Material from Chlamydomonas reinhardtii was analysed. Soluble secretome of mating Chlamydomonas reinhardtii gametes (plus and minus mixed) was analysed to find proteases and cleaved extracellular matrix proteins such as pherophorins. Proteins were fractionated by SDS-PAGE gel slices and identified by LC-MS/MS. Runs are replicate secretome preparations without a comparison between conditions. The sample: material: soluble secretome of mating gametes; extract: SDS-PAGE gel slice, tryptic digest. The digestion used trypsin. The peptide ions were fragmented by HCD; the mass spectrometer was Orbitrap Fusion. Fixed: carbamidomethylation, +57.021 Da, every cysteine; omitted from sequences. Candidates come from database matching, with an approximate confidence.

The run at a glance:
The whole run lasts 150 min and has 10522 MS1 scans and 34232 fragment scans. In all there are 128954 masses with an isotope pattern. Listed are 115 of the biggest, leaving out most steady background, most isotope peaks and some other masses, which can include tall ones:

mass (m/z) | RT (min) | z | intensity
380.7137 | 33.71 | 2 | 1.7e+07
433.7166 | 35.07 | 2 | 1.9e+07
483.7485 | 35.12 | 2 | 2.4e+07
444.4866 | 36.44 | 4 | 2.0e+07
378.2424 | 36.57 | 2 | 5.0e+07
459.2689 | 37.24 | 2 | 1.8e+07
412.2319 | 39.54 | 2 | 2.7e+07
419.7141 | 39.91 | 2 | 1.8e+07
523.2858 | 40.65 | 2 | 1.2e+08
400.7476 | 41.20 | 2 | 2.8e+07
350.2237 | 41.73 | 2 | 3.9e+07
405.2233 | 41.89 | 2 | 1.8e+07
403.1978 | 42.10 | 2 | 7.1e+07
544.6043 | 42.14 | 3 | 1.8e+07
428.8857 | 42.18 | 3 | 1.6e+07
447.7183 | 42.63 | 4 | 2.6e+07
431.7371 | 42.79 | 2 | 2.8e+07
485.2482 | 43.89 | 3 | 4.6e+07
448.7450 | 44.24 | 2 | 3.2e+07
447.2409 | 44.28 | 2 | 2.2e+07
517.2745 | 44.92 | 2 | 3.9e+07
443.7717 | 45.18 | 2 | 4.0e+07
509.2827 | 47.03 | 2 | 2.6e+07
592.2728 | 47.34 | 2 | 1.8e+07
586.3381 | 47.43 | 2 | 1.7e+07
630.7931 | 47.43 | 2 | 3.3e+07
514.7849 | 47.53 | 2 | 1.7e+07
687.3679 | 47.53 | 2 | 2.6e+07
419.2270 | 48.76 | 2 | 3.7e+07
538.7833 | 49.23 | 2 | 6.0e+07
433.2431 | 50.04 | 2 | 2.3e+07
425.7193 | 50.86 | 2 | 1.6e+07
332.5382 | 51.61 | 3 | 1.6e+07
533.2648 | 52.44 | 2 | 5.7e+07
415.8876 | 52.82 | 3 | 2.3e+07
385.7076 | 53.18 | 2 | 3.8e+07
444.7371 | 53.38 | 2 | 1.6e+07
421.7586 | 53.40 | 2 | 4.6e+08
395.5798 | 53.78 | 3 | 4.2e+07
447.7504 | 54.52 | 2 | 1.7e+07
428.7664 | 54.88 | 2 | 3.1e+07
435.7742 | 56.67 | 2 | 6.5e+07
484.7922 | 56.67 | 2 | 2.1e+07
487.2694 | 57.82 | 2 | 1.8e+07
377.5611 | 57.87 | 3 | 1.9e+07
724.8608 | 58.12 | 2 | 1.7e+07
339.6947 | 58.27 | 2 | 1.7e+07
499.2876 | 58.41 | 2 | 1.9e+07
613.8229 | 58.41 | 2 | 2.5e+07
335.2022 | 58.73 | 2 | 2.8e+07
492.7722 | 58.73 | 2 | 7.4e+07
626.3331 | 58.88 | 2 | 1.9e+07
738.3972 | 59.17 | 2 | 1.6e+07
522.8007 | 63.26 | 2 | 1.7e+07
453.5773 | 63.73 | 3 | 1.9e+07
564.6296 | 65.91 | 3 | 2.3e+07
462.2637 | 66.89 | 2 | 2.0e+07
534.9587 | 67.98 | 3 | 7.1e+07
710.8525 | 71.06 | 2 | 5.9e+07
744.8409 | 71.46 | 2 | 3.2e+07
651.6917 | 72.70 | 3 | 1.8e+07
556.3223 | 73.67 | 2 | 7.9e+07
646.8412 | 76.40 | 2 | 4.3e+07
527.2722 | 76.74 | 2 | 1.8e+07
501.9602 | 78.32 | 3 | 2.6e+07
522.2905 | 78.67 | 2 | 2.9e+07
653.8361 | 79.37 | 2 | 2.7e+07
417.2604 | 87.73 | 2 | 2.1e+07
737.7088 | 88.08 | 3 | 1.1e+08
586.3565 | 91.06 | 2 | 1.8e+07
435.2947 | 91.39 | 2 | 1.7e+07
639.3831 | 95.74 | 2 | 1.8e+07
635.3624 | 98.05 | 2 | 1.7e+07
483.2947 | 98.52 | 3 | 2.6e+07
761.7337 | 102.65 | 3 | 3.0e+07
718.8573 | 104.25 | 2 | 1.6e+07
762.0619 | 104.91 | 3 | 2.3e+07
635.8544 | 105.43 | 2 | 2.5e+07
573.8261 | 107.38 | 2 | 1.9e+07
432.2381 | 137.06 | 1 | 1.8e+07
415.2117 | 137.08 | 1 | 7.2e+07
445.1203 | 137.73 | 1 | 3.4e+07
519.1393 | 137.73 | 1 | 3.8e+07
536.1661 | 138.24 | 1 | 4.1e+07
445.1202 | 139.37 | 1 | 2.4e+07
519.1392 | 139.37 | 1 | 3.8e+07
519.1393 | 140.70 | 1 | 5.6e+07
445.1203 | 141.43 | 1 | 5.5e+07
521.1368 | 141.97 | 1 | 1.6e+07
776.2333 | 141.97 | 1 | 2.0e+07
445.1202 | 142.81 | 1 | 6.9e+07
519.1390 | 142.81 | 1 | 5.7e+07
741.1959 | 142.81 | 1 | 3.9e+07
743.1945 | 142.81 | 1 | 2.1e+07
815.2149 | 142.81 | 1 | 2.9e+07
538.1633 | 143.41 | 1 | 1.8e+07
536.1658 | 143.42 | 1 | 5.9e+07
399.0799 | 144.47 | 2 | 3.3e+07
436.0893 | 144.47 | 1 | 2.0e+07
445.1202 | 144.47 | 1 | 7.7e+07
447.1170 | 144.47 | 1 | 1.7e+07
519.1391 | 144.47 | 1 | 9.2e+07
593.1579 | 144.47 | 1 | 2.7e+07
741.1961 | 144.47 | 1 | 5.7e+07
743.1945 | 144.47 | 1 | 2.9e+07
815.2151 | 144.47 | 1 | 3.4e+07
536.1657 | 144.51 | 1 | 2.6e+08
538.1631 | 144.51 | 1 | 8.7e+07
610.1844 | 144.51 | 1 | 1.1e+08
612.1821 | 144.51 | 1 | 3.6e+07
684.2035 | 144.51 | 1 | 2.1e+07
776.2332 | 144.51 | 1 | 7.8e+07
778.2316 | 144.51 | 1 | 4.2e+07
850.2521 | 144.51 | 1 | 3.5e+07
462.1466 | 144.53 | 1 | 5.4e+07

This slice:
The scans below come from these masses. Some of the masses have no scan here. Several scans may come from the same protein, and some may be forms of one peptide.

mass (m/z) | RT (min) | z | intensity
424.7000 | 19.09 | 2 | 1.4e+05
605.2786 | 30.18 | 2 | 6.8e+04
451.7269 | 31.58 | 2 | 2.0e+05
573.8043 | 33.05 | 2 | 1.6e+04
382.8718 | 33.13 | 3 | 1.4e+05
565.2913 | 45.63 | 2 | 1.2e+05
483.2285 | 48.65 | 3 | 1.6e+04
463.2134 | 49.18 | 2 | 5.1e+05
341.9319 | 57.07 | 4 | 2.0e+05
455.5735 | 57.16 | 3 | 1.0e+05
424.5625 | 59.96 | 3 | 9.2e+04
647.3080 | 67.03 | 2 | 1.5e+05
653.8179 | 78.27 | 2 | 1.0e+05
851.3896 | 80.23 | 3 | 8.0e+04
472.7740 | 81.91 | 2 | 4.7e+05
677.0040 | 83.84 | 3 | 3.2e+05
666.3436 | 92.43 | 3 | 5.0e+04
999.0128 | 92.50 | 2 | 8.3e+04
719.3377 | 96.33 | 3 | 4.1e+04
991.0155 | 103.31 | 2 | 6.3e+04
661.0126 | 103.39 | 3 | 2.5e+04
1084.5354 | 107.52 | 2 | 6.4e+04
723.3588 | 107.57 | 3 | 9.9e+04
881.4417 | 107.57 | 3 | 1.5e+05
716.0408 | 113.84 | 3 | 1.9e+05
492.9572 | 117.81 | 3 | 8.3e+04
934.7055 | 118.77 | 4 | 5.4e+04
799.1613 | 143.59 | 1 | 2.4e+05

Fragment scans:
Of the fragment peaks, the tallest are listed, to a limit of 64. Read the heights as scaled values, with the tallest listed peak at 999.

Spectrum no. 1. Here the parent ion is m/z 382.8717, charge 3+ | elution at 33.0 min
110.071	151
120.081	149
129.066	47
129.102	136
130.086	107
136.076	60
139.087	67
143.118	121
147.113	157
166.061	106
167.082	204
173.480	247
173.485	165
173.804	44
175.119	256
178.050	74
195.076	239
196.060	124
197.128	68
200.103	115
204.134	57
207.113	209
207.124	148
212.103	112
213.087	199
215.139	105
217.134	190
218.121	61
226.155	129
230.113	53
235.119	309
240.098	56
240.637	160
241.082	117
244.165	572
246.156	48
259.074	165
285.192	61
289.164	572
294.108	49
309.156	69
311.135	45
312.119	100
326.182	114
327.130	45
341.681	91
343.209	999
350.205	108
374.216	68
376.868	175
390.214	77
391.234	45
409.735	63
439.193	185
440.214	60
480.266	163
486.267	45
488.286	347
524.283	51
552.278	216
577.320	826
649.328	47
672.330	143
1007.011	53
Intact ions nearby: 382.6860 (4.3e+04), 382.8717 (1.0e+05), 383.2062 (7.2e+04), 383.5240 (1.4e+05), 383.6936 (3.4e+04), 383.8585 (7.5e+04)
Explained peaks: 110.071 is immonium H, 129.066 is AG internal, 175.119 is y1, 200.103 is AAG internal, 207.124 is PH-CO internal, 230.113 is a2, 235.119 is PH internal, 240.098 is b2-H2O, 240.637 is y4 2+, 241.082 is b2-NH3, 246.156 is y2, 289.164 is y5 2+, 311.135 is b3-H2O, 312.119 is b3-NH3, 326.182 is y3-NH3, 343.209 is y3, 374.216 is y7 2+, 376.868 is precursor-H2O 3+, 409.735 is y8 2+, 439.193 is b5-H2O, 480.266 is y4, 552.278 is b6-H2O, 577.320 is y5, 649.328 is b7-H2O
Sequences that fit:
#1 QEAAGLPHPAR, 99%
Protein: Aminotransferase class I/classII large domain-containing protein (CHLRE_06g306400v5, A0A2K3DRG3)

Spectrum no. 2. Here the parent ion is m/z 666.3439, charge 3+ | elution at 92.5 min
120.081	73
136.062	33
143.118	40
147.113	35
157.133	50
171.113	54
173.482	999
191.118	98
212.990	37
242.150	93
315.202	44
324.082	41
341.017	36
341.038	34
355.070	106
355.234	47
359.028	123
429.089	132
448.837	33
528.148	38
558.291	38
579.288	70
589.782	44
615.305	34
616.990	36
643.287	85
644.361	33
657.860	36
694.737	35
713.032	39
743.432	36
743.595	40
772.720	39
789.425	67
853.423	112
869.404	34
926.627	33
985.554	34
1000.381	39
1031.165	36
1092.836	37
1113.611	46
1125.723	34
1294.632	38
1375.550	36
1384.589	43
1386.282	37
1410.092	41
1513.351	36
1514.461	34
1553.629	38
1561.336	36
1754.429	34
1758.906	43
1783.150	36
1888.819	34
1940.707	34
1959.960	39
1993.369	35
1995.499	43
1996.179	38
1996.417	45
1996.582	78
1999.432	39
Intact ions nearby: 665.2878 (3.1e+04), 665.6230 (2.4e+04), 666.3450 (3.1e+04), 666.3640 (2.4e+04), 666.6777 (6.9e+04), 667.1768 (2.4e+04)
Explained peaks: 143.118 is a2, 171.113 is b2, 242.150 is b3, 355.234 is b4, 579.288 is y5-CH4SO, 589.782 is y10 2+, 643.287 is y5, 789.425 is y7-CH4SO, 853.423 is y7, 1758.906 is b17-CH4SO
Sequences that fit:
#1 VAALLYTSPNNPLGTM[Oxidation]YR, 90%
Protein: Aminotransferase class I/classII large domain-containing protein (CHLRE_06g306400v5, A0A2K3DRG3)

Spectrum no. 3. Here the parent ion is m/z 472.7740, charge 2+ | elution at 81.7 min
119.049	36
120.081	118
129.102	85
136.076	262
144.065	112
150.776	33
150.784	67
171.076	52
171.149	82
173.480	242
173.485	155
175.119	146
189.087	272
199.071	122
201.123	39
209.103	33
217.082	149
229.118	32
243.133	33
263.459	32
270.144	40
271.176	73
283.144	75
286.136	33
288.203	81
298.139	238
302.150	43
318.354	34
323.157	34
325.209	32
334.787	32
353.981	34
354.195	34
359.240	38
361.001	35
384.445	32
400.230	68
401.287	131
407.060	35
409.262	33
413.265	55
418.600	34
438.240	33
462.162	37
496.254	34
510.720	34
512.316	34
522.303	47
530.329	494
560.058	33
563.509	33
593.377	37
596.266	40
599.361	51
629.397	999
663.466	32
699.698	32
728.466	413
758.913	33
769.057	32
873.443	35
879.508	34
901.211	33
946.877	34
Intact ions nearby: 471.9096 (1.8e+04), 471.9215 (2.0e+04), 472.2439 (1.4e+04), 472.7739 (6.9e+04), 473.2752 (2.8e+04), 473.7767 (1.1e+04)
Explained peaks: 175.119 is y1, 189.087 is a2, 199.071 is b2-H2O, 201.123 is TV internal, 217.082 is b2, 229.118 is VE internal, 243.133 is EL internal, 271.176 is y2-NH3, 288.203 is y2, 298.139 is b3-H2O, 401.287 is y3, 512.316 is y4-H2O, 530.329 is y4, 629.397 is y5, 728.466 is y6
Sequences that fit:
#1 DTVVELLR, 99%
Protein: Aminotransferase class I/classII large domain-containing protein (CHLRE_06g306400v5, A0A2K3DRG3)

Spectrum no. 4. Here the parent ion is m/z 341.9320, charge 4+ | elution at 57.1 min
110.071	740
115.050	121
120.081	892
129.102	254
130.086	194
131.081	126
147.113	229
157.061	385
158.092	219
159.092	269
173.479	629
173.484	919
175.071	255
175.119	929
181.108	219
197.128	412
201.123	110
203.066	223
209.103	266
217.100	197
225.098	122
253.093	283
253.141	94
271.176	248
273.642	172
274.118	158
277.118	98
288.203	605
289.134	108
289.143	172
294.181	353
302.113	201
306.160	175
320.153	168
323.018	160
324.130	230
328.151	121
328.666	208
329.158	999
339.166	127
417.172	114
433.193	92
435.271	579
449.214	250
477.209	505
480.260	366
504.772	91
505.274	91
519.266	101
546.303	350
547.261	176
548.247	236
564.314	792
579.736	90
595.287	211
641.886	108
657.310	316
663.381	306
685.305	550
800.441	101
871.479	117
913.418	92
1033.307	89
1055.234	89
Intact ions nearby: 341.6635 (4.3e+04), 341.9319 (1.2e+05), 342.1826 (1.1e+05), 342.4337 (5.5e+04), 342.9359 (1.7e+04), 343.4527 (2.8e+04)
Explained peaks: 110.071 is immonium H, 120.081 is immonium F, 158.092 is y1-NH3, 175.119 is y1, 181.108 is HA-CO internal, 209.103 is HA internal, 225.098 is DH-CO internal, 253.093 is DH internal, 271.176 is y2-NH3, 277.118 is EF internal, 288.203 is y2, 324.130 is DHA internal, 339.166 is b3-H2O, 435.271 is y3, 477.209 is b4-NH3, 504.772 is y8 2+, 505.274 is y8 2+ 13C, 546.303 is y4-H2O, 547.261 is b5-H2O, 548.247 is b5-NH3, 564.314 is y4, 663.381 is y5, 685.305 is b6-NH3, 800.441 is y6, 871.479 is y7, 913.418 is b8-NH3
Sequences that fit:
#1 QLDHAHVEFLR, 99%
Protein: Phospho-2-dehydro-3-deoxyheptonate aldolase (CHLRE_17g726750v5, A8J6Q7)

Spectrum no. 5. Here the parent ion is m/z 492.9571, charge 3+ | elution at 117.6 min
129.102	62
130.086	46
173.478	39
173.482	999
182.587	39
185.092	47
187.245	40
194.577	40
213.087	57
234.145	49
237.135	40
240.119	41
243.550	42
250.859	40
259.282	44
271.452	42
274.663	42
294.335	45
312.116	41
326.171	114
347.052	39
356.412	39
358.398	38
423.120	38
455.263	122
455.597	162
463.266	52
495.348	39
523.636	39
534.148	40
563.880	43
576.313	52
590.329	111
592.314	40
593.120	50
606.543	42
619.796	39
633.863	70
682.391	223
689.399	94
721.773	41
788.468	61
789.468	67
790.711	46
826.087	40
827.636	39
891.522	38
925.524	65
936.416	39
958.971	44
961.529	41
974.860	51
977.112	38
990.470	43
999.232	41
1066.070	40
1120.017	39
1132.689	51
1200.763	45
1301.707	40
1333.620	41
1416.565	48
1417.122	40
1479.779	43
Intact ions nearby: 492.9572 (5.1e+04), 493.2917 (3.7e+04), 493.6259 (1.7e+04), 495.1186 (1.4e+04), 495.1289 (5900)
Explained peaks: 129.102 is y1-H2O, 130.086 is y1-NH3, 234.145 is y2, 326.171 is b3, 455.263 is y12 3+, 455.597 is y12 3+ 13C, 463.266 is y8 2+, 576.313 is PDLLH internal, 590.329 is y5, 633.863 is y11 2+, 682.391 is y12 2+, 689.399 is b6, 788.468 is b7, 925.524 is y8
Sequences that fit:
#1 LPDLLHVVWGLSK, 99%
Protein: Aminotransferase class I/classII large domain-containing protein (CHLRE_06g306400v5, A0A2K3DRG3)

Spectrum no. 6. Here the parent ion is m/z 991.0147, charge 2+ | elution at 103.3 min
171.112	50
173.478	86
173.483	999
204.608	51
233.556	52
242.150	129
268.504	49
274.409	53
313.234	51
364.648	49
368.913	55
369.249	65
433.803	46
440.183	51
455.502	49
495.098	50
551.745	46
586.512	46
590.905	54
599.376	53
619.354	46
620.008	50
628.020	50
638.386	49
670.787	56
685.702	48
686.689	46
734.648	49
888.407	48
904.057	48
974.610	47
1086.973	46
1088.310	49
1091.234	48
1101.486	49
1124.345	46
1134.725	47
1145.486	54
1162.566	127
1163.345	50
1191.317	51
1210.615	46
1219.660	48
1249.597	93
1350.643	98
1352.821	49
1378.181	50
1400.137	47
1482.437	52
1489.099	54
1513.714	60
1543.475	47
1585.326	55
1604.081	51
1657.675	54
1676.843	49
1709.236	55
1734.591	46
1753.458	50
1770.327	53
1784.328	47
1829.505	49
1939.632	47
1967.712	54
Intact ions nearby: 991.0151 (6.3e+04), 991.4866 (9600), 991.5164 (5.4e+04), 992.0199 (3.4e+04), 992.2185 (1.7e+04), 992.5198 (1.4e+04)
Explained peaks: 171.112 is b2, 242.150 is b3, 1162.566 is y10, 1249.597 is y11, 1350.643 is y12, 1513.714 is y13
Sequences that fit:
#1 VAALLYTSPNNPLGTMYR, 90%
Protein: Aminotransferase class I/classII large domain-containing protein (CHLRE_06g306400v5, A0A2K3DRG3)

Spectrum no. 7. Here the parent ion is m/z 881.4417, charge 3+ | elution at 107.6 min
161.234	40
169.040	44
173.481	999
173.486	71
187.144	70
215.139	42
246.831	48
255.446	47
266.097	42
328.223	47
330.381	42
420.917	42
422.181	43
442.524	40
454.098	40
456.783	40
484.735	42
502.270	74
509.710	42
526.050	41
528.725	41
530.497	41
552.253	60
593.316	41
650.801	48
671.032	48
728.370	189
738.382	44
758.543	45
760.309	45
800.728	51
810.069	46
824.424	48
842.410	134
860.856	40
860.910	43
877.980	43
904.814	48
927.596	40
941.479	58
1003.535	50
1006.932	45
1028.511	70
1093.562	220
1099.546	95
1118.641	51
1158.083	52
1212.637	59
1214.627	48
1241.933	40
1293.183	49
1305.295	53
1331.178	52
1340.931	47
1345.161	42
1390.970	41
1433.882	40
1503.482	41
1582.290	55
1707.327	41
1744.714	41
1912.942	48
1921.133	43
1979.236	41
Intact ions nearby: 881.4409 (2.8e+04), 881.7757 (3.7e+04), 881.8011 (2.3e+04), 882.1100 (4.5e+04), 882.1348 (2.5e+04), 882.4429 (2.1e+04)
Explained peaks: 509.710 is b9 2+, 728.370 is y7, 842.410 is y8, 941.479 is y9, 1028.511 is y10, 1099.546 is y11, 1212.637 is y12
Sequences that fit:
#1 VSDKM[Oxidation]DPNDIVSLIASVNPSNTPGR, 90%
Protein: Phospho-2-dehydro-3-deoxyheptonate aldolase (CHLRE_17g726750v5, A8J6Q7)

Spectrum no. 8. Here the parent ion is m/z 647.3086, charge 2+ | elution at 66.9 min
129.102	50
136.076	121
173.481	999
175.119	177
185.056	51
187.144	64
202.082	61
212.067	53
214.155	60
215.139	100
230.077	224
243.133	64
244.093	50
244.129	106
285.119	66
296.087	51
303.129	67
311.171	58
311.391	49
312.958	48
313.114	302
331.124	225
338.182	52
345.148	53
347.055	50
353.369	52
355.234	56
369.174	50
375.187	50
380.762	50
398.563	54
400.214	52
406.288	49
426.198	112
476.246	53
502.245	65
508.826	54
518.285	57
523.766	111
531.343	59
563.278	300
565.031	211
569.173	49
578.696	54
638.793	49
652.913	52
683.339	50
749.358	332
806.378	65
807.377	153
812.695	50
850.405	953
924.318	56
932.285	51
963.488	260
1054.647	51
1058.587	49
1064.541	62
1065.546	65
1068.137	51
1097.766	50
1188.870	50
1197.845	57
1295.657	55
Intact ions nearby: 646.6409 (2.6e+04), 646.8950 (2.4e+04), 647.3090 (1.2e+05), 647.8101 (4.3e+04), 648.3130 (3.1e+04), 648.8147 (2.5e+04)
Explained peaks: 175.119 is y1, 187.144 is TI-CO internal, 202.082 is a2, 212.067 is b2-H2O, 215.139 is TI internal, 230.077 is b2, 303.129 is a3, 313.114 is b3-H2O, 331.124 is b3, 426.198 is b4-H2O, 476.246 is y4, 523.766 is y9-H2O 2+, 563.278 is y5, 638.793 is precursor-NH3 2+, 749.358 is y6, 850.405 is y7, 963.488 is y8, 1064.541 is y9, 1065.546 is y9 13C
Sequences that fit:
#1 DNTITWSSVDR, 99%
Protein: Iar1 InvA related Kinesin (iar1, Q7X931)

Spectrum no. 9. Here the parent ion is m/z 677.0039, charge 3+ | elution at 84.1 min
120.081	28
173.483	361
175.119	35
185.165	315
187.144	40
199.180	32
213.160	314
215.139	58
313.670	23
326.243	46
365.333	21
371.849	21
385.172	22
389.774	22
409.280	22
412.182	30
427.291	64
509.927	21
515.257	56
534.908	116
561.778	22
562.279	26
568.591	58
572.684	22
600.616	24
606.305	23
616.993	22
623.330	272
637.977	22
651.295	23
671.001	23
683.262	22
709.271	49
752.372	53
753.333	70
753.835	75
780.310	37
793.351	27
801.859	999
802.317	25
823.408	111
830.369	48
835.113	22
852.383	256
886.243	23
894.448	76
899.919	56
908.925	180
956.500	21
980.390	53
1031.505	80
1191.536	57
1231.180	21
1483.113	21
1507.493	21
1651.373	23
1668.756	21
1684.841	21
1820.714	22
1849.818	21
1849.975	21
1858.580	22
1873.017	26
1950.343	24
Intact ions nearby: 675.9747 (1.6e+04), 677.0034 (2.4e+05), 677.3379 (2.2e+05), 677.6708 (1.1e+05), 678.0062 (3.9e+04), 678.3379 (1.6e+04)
Explained peaks: 120.081 is immonium F, 175.119 is y1, 185.165 is a2, 187.144 is LT-CO internal, 213.160 is b2, 215.139 is LT internal, 326.243 is b3, 385.172 is TPGE internal, 409.280 is b4-H2O, 412.182 is PGEQ internal, 427.291 is b4, 568.591 is y15 3+, 606.305 is y5-NH3, 623.330 is y5, 651.295 is y11-H2O 2+, 671.001 is precursor-H2O 3+, 709.271 is PGEQCH internal, 752.372 is y6, 753.333 is y13 2+, 753.835 is y13 2+ 13C, 793.351 is y14-NH3 2+, 801.859 is y14 2+, 823.408 is y7, 852.383 is y15 2+, 894.448 is y8, 899.919 is y16-H2O 2+, 908.925 is y16 2+, 1031.505 is y9, 1191.536 is y10
Sequences that fit:
#1 VLLTPGEQCHAAEPGFFR, 99%
Protein: Aminotransferase class I/classII large domain-containing protein (CHLRE_06g306400v5, A0A2K3DRG3)

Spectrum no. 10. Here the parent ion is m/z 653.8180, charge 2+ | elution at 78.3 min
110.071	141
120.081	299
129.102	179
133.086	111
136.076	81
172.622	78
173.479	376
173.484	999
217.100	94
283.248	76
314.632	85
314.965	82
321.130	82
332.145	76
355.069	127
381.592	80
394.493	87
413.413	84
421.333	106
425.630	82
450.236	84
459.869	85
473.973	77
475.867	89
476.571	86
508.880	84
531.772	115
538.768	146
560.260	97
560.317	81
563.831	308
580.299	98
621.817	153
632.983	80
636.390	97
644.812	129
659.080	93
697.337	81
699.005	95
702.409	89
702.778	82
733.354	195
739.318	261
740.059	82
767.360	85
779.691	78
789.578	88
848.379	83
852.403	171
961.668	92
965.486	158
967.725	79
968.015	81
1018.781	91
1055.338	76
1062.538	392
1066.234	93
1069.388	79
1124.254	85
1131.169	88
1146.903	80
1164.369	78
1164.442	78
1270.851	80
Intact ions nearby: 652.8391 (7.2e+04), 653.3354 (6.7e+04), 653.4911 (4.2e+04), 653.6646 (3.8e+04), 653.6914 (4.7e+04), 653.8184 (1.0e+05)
Explained peaks: 120.081 is immonium F, 217.100 is a2, 531.772 is y9 2+, 580.299 is y10 2+, 621.817 is precursor-CH4SO 2+, 644.812 is precursor-H2O 2+, 739.318 is y6, 852.403 is y7, 965.486 is y8, 1062.538 is y9
Sequences that fit:
#1 M[Oxidation]PPLIFAGECR, 99%
Protein: Phospho-2-dehydro-3-deoxyheptonate aldolase (CHLRE_17g726750v5, A8J6Q7)

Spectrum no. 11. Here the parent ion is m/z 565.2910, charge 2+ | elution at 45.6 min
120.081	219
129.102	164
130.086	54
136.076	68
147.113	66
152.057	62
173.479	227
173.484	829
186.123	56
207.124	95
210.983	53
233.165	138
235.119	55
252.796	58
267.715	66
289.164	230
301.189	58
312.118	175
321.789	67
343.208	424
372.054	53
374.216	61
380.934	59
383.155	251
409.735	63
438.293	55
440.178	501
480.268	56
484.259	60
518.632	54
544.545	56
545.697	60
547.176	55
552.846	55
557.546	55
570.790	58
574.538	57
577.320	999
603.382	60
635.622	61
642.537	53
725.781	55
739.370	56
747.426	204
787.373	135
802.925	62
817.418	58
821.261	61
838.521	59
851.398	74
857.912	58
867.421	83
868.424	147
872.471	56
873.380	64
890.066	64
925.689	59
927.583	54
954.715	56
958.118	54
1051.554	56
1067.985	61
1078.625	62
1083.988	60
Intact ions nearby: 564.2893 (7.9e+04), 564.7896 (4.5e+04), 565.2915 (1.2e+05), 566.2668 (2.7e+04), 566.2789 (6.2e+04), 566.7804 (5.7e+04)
Relative to scan 1, the neutral mass is about 17.03 Da lighter. Shared peaks include that scan's y3, y4, y5, y5 2+, y7 2+ and y8 2+.
Explained peaks: 207.124 is PH-CO internal, 235.119 is PH internal, 289.164 is y5 2+, 312.118 is b3, 343.208 is y3, 374.216 is y7 2+, 383.155 is b4, 409.735 is y8 2+, 440.178 is b5, 480.268 is y4, 577.320 is y5, 747.426 is y7, 787.373 is b8, 872.471 is y9-NH3
Sequences that fit:
#1 [Gln->pyro-Glu]-QEAAGLPHPAR, 99%
Protein: Aminotransferase class I/classII large domain-containing protein (CHLRE_06g306400v5, A0A2K3DRG3)

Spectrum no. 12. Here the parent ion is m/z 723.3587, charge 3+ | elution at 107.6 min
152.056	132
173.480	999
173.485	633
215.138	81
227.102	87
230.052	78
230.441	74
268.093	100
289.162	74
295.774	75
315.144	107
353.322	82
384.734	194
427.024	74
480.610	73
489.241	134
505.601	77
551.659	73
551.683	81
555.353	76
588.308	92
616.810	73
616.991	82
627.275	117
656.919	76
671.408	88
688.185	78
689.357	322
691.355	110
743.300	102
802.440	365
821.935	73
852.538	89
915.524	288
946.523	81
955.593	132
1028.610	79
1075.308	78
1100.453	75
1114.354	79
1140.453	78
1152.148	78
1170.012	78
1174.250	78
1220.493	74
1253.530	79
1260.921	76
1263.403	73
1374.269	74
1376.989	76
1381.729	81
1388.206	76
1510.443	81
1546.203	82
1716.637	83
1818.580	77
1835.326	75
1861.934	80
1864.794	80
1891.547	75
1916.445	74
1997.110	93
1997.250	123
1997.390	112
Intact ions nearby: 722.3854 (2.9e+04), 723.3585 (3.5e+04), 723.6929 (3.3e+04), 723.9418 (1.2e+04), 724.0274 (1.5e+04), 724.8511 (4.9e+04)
Explained peaks: 289.162 is y2, 315.144 is b2, 489.241 is y4, 588.308 is y5, 689.357 is y6, 743.300 is b6, 802.440 is y7, 915.524 is y8, 1028.610 is y9, 1140.453 is b10
Sequences that fit:
#1 QWSPEDPEGNIILTVAENR, 99%
Protein: Aminotransferase class I/classII large domain-containing protein (CHLRE_06g306400v5, A0A2K3DRG3)

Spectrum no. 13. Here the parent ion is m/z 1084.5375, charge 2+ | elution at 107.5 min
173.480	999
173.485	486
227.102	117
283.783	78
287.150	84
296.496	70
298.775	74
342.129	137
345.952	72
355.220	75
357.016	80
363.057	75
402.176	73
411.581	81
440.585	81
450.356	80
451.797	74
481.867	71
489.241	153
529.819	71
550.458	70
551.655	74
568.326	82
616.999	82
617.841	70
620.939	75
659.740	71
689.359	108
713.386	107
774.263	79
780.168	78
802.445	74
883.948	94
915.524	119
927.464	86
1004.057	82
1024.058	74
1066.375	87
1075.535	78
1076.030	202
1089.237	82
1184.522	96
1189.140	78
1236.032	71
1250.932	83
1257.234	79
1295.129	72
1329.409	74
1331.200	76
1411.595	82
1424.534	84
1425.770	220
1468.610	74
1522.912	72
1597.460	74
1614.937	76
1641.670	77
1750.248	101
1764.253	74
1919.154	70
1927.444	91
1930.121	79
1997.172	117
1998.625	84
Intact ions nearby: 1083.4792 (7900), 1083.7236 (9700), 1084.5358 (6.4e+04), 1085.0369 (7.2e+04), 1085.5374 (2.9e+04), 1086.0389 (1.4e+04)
The same neutral mass as scan 12, at another charge and at about the same time. Recurring here: that scan's y4, y6, y7 and y8.
Explained peaks: 287.150 is a2, 342.129 is PED internal, 402.176 is b3, 489.241 is y4, 689.359 is y6, 713.386 is y13 2+, 802.445 is y7, 883.948 is y16 2+, 915.524 is y8, 927.464 is y17 2+, 1075.535 is precursor-H2O 2+, 1425.770 is y13
Sequences that fit:
#1 QWSPEDPEGNIILTVAENR, 90%
Protein: Aminotransferase class I/classII large domain-containing protein (CHLRE_06g306400v5, A0A2K3DRG3)

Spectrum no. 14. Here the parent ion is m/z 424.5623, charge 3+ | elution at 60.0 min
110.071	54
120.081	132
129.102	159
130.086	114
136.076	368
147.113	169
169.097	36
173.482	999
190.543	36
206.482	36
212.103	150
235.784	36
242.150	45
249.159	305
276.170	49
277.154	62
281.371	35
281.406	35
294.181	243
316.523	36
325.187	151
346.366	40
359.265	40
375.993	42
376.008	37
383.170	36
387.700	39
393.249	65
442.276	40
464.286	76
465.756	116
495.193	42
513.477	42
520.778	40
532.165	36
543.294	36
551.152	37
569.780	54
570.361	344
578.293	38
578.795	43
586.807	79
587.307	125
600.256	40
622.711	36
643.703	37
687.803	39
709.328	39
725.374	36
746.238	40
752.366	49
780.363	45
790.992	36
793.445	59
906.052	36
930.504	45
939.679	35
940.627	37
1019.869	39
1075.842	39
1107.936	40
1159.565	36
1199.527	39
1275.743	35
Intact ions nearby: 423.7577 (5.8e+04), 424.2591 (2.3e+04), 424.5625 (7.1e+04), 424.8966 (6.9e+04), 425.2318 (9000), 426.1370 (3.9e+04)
Explained peaks: 110.071 is immonium H, 120.081 is immonium F, 129.102 is y1-H2O, 130.086 is y1-NH3, 147.113 is y1, 276.170 is y2-H2O, 277.154 is y2-NH3, 294.181 is y2, 393.249 is y3, 464.286 is y4, 465.756 is y8 2+, 495.193 is NQHD internal, 520.778 is y9-H2O 2+, 578.293 is y10-NH3 2+, 578.795 is y10-NH3 2+ 13C, 586.807 is y10 2+, 793.445 is y7, 930.504 is y8
Sequences that fit:
#1 VNQHDTLAVFK, 99%
Protein: Iar1 InvA related Kinesin (iar1, Q7X931)

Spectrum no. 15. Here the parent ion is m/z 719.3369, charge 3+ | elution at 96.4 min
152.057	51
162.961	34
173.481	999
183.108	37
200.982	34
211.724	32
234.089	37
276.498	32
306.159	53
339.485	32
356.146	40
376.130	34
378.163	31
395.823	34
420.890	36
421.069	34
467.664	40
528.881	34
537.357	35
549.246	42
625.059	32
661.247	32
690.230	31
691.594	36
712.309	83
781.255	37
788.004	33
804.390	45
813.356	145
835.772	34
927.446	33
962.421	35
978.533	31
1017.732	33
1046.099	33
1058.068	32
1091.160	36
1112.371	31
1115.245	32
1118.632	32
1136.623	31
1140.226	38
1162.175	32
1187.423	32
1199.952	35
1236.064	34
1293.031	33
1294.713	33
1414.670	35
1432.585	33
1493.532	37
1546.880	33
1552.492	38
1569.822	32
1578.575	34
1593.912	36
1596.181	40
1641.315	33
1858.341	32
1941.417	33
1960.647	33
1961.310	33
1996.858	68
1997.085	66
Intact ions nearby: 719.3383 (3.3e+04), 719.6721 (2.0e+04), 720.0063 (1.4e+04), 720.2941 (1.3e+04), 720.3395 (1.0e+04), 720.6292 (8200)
Explained peaks: 306.159 is y2, 549.246 is y4, 712.309 is y5, 804.390 is b8, 813.356 is y6
Sequences that fit:
#1 LSQAAADFPEEALTYQDMR, 90%
Protein: Aminotransferase class I/classII large domain-containing protein (CHLRE_06g306400v5, A0A2K3DRG3)

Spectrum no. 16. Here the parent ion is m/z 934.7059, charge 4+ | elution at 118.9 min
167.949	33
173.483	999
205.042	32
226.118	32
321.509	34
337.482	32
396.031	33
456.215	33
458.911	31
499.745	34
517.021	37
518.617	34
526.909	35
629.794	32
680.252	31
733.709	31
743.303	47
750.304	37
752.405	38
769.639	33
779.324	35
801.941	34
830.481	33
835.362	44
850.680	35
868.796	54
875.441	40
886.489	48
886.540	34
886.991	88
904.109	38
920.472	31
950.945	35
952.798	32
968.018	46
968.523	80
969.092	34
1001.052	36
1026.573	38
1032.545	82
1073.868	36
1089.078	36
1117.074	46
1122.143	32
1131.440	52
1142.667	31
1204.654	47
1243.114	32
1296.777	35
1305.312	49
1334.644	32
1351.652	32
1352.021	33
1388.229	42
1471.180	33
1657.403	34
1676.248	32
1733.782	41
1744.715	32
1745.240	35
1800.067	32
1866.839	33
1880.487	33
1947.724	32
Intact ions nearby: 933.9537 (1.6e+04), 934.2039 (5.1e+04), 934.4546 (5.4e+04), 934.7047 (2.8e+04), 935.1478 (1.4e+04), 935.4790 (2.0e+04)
Explained peaks: none
Sequences that fit: unknown

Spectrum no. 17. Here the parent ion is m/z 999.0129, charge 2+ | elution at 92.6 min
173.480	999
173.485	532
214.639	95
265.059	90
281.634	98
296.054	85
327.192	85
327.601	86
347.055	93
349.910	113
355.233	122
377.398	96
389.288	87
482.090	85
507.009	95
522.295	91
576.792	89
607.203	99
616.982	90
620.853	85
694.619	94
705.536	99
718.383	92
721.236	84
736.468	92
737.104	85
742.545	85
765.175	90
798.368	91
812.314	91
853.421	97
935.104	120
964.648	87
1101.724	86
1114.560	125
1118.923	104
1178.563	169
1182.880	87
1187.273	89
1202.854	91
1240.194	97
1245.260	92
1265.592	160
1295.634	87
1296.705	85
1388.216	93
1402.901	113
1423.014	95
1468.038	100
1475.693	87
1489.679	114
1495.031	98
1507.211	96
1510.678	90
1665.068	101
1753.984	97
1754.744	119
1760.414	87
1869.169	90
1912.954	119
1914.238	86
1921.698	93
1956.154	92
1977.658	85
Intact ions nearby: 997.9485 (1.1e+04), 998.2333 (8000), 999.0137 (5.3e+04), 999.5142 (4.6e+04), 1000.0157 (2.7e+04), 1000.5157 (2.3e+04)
Explained peaks: 355.233 is b4, 853.421 is y7, 1114.560 is y10-CH4SO, 1178.563 is y10, 1265.592 is y11
Sequences that fit:
#1 VAALLYTSPNNPLGTM[Oxidation]YR, 60%
Protein: Aminotransferase class I/classII large domain-containing protein (CHLRE_06g306400v5, A0A2K3DRG3), if the peptide is right

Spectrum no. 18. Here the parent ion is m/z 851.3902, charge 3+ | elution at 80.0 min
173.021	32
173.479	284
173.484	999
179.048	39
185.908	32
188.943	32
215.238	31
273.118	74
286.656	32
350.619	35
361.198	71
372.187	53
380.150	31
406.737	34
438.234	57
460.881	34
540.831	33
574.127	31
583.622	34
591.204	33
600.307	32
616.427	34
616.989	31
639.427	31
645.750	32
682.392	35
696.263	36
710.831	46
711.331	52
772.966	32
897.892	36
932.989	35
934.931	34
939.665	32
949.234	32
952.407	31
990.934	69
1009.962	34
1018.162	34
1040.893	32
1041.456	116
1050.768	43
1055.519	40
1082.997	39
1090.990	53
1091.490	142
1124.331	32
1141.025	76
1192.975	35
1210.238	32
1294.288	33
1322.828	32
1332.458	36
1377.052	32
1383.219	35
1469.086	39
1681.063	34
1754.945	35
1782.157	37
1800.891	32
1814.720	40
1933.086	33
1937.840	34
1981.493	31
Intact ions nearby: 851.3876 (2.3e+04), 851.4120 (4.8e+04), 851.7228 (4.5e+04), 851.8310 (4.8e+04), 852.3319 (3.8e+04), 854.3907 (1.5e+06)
Explained peaks: 273.118 is b3, 372.187 is b4, 438.234 is y4, 710.831 is y13 2+, 711.331 is y13 2+ 13C, 897.892 is y16 2+, 990.934 is y17 2+, 1041.456 is y18 2+, 1090.990 is y19 2+
Sequences that fit:
#1 SGQVVTWVCDPM[Oxidation]HGNTETVSGFK, 90%
Protein: Phospho-2-dehydro-3-deoxyheptonate aldolase (CHLRE_17g726750v5, A8J6Q7)

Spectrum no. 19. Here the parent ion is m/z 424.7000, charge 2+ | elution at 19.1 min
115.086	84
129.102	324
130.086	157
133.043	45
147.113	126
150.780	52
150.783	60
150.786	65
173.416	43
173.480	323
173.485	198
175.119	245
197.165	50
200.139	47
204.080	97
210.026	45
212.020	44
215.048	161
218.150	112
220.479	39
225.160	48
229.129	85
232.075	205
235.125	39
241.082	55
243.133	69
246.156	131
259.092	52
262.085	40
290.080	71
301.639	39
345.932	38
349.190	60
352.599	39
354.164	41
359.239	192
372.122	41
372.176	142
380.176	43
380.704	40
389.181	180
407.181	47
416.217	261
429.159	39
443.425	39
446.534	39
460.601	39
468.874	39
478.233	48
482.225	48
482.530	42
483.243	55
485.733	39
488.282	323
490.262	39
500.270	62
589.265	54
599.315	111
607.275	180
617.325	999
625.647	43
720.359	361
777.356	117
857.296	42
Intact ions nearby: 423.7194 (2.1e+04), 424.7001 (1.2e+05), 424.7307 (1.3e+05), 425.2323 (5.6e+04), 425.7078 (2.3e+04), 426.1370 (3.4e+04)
Explained peaks: 133.043 is immonium C(cam), 175.119 is y1, 204.080 is a2, 229.129 is y2-NH3, 232.075 is b2, 246.156 is y2, 354.164 is EEI-H2O internal, 359.239 is y3, 372.176 is EEI internal, 380.176 is y6-H2O 2+, 389.181 is y6 2+, 488.282 is y4, 599.315 is y5-H2O, 617.325 is y5, 777.356 is y6
Sequences that fit:
#1 ACEEIAR, 99%
Protein: Phospho-2-dehydro-3-deoxyheptonate aldolase (CHLRE_17g726750v5, A8J6Q7)
Likely interfering peptide: KLEEMAK (2+), giving 147.113 is y1, 218.150 is y2, 349.190 is y3, 478.233 is y4, 500.270 is b4, 607.275 is y5, 720.359 is y6

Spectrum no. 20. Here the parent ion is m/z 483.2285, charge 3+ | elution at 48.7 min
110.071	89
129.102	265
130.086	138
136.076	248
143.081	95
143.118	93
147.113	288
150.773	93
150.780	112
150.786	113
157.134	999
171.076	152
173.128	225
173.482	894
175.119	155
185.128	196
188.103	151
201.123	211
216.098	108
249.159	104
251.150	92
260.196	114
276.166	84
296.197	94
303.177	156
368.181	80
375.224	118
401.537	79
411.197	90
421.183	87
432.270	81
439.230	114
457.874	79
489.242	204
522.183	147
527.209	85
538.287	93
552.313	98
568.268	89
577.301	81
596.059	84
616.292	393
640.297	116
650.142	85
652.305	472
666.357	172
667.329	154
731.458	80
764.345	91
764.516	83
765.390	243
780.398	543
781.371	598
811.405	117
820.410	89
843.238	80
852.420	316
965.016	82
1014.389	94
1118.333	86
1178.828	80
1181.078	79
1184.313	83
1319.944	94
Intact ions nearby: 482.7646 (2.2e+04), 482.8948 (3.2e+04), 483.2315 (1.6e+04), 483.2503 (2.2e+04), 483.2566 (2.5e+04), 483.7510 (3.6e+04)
Explained peaks: 110.071 is immonium H, 129.102 is y1-H2O, 130.086 is y1-NH3, 136.076 is immonium Y, 147.113 is y1, 188.103 is a2, 201.123 is y2-NH3, 216.098 is b2, 411.197 is y11 3+, 577.301 is y5, 616.292 is y11 2+, 811.405 is y7
Sequences that fit:
#1 NTPEGHAYMDIAK picked at isotope +1, 75%
Protein: Phospho-2-dehydro-3-deoxyheptonate aldolase (CHLRE_17g726750v5, A8J6Q7), if the peptide is right

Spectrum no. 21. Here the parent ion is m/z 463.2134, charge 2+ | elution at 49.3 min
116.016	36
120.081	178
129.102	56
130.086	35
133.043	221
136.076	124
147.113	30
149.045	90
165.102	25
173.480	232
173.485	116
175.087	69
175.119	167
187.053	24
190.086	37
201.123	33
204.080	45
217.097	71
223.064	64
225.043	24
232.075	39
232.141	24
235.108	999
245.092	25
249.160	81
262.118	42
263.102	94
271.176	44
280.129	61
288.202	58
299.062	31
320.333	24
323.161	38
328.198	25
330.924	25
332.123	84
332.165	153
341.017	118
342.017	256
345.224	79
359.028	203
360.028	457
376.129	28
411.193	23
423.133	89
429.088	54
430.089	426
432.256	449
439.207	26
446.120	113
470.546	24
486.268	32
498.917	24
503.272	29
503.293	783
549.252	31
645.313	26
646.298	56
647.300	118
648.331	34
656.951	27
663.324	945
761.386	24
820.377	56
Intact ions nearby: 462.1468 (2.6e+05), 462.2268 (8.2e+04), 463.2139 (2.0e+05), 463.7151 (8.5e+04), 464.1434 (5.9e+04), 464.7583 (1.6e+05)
Explained peaks: 120.081 is immonium F, 133.043 is immonium C(cam), 175.119 is y1, 204.080 is CA-CO internal, 232.075 is CA internal, 235.108 is a2, 245.092 is b2-H2O, 263.102 is b2, 271.176 is y2-NH3, 288.202 is y2, 323.161 is y6-H2O 2+, 328.198 is y3-NH3, 332.165 is y6 2+, 345.224 is y3, 376.129 is CASG internal, 423.133 is b3, 432.256 is y4, 486.268 is y5-NH3, 503.293 is y5, 645.313 is y6-H2O, 646.298 is y6-NH3, 663.324 is y6
Sequences that fit:
#1 DFCASGLR, 99%
Protein: Aminotransferase class I/classII large domain-containing protein (CHLRE_06g306400v5, A0A2K3DRG3)

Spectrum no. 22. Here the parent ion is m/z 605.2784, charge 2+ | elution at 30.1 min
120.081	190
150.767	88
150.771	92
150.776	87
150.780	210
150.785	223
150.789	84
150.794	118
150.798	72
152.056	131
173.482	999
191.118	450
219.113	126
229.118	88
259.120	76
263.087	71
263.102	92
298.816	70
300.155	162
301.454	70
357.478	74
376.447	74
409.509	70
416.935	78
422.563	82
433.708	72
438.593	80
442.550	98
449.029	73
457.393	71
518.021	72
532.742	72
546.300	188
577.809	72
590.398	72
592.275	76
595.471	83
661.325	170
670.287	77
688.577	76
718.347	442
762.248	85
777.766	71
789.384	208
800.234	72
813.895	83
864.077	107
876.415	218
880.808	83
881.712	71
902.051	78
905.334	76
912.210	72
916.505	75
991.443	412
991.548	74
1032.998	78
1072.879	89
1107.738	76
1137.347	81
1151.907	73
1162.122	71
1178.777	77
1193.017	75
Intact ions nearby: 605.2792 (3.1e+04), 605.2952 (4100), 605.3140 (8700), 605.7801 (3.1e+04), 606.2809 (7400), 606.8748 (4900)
Explained peaks: none
Sequences that fit: no confident match

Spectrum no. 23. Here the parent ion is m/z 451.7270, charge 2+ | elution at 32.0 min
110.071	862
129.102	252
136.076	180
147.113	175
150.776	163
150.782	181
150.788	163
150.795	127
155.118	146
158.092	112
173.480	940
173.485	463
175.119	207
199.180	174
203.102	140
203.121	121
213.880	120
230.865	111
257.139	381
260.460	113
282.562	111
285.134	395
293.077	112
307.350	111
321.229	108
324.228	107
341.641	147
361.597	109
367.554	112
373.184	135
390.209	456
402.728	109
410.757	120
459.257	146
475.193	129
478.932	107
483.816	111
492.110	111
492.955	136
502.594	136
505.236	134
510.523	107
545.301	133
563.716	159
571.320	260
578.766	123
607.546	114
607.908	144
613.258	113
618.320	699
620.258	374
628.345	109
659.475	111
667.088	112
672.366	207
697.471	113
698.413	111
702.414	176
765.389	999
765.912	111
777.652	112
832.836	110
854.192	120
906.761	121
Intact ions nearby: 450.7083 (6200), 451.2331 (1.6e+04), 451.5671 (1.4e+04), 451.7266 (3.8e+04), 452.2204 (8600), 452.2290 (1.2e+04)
Explained peaks: 110.071 is immonium H, 158.092 is y1-NH3, 175.119 is y1, 257.139 is a2, 285.134 is b2, 373.184 is y3-NH3, 390.209 is y3, 505.236 is y4, 618.320 is y5, 765.389 is y6
Sequences that fit:
#1 HFLDTNR, 99%
Protein: Aminotransferase class I/classII large domain-containing protein (CHLRE_06g306400v5, A0A2K3DRG3)

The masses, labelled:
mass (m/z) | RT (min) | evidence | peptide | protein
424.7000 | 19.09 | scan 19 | ACEEIAR | Phospho-2-dehydro-3-deoxyheptonate aldolase (A8J6Q7)
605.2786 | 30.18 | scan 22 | no label | -
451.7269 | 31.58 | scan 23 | HFLDTNR | Aminotransferase class I/classII large domain-containing protein (A0A2K3DRG3)
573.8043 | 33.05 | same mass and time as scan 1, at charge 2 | QEAAGLPHPAR | Aminotransferase class I/classII large domain-containing protein (A0A2K3DRG3)
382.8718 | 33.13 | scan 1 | QEAAGLPHPAR | Aminotransferase class I/classII large domain-containing protein (A0A2K3DRG3)
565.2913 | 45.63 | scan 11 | [Gln->pyro-Glu]-QEAAGLPHPAR | Aminotransferase class I/classII large domain-containing protein (A0A2K3DRG3)
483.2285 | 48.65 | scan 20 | NTPEGHAYMDIAK picked at isotope +1 (uncertain) | Phospho-2-dehydro-3-deoxyheptonate aldolase (A8J6Q7), if the peptide is right
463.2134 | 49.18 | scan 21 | DFCASGLR | Aminotransferase class I/classII large domain-containing protein (A0A2K3DRG3)
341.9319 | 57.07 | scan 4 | QLDHAHVEFLR | Phospho-2-dehydro-3-deoxyheptonate aldolase (A8J6Q7)
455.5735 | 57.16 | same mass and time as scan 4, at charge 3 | QLDHAHVEFLR | Phospho-2-dehydro-3-deoxyheptonate aldolase (A8J6Q7)
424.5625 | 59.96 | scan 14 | VNQHDTLAVFK | iar1
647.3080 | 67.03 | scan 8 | DNTITWSSVDR | iar1
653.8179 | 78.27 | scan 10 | M[Oxidation]PPLIFAGECR | Phospho-2-dehydro-3-deoxyheptonate aldolase (A8J6Q7)
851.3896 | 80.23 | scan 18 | SGQVVTWVCDPM[Oxidation]HGNTETVSGFK | Phospho-2-dehydro-3-deoxyheptonate aldolase (A8J6Q7)
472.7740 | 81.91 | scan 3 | DTVVELLR | Aminotransferase class I/classII large domain-containing protein (A0A2K3DRG3)
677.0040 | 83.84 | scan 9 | VLLTPGEQCHAAEPGFFR | Aminotransferase class I/classII large domain-containing protein (A0A2K3DRG3)
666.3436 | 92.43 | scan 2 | VAALLYTSPNNPLGTM[Oxidation]YR | Aminotransferase class I/classII large domain-containing protein (A0A2K3DRG3)
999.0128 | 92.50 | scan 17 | VAALLYTSPNNPLGTM[Oxidation]YR (uncertain) | Aminotransferase class I/classII large domain-containing protein (A0A2K3DRG3), if the peptide is right
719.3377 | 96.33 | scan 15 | LSQAAADFPEEALTYQDMR | Aminotransferase class I/classII large domain-containing protein (A0A2K3DRG3)
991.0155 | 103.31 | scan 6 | VAALLYTSPNNPLGTMYR | Aminotransferase class I/classII large domain-containing protein (A0A2K3DRG3)
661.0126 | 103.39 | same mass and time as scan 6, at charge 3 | VAALLYTSPNNPLGTMYR | Aminotransferase class I/classII large domain-containing protein (A0A2K3DRG3)
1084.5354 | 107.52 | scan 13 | QWSPEDPEGNIILTVAENR | Aminotransferase class I/classII large domain-containing protein (A0A2K3DRG3)
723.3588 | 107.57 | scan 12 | QWSPEDPEGNIILTVAENR | Aminotransferase class I/classII large domain-containing protein (A0A2K3DRG3)
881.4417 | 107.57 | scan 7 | VSDKM[Oxidation]DPNDIVSLIASVNPSNTPGR | Phospho-2-dehydro-3-deoxyheptonate aldolase (A8J6Q7)
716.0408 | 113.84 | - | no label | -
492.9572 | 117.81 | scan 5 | LPDLLHVVWGLSK | Aminotransferase class I/classII large domain-containing protein (A0A2K3DRG3)
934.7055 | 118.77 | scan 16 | no label | -
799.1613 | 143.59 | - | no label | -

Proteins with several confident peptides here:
- Scans 1, 2, 3, 5, 6, 9, 11, 12, 13, 15, 21 and 23: 9 peptides of Aminotransferase class I/classII large domain-containing protein (CHLRE_06g306400v5, A0A2K3DRG3). These scans cover residues 7-25, 35-53, 171-188, 190-197, 232-263, 307-313 and 372-389 of its 422 residues. Scan 17 may belong here too.
- Scans 4, 7, 10, 18 and 19: 5 peptides of Phospho-2-dehydro-3-deoxyheptonate aldolase (CHLRE_17g726750v5, A8J6Q7). These scans cover residues 77-94, 318-328, 338-362 and 388-410 of its 502 residues. Scan 20 may belong here too.
- Scans 8 and 14: 2 peptides of Iar1 InvA related Kinesin (iar1, Q7X931). These scans cover residues 769-779 and 911-921 of its 1009 residues.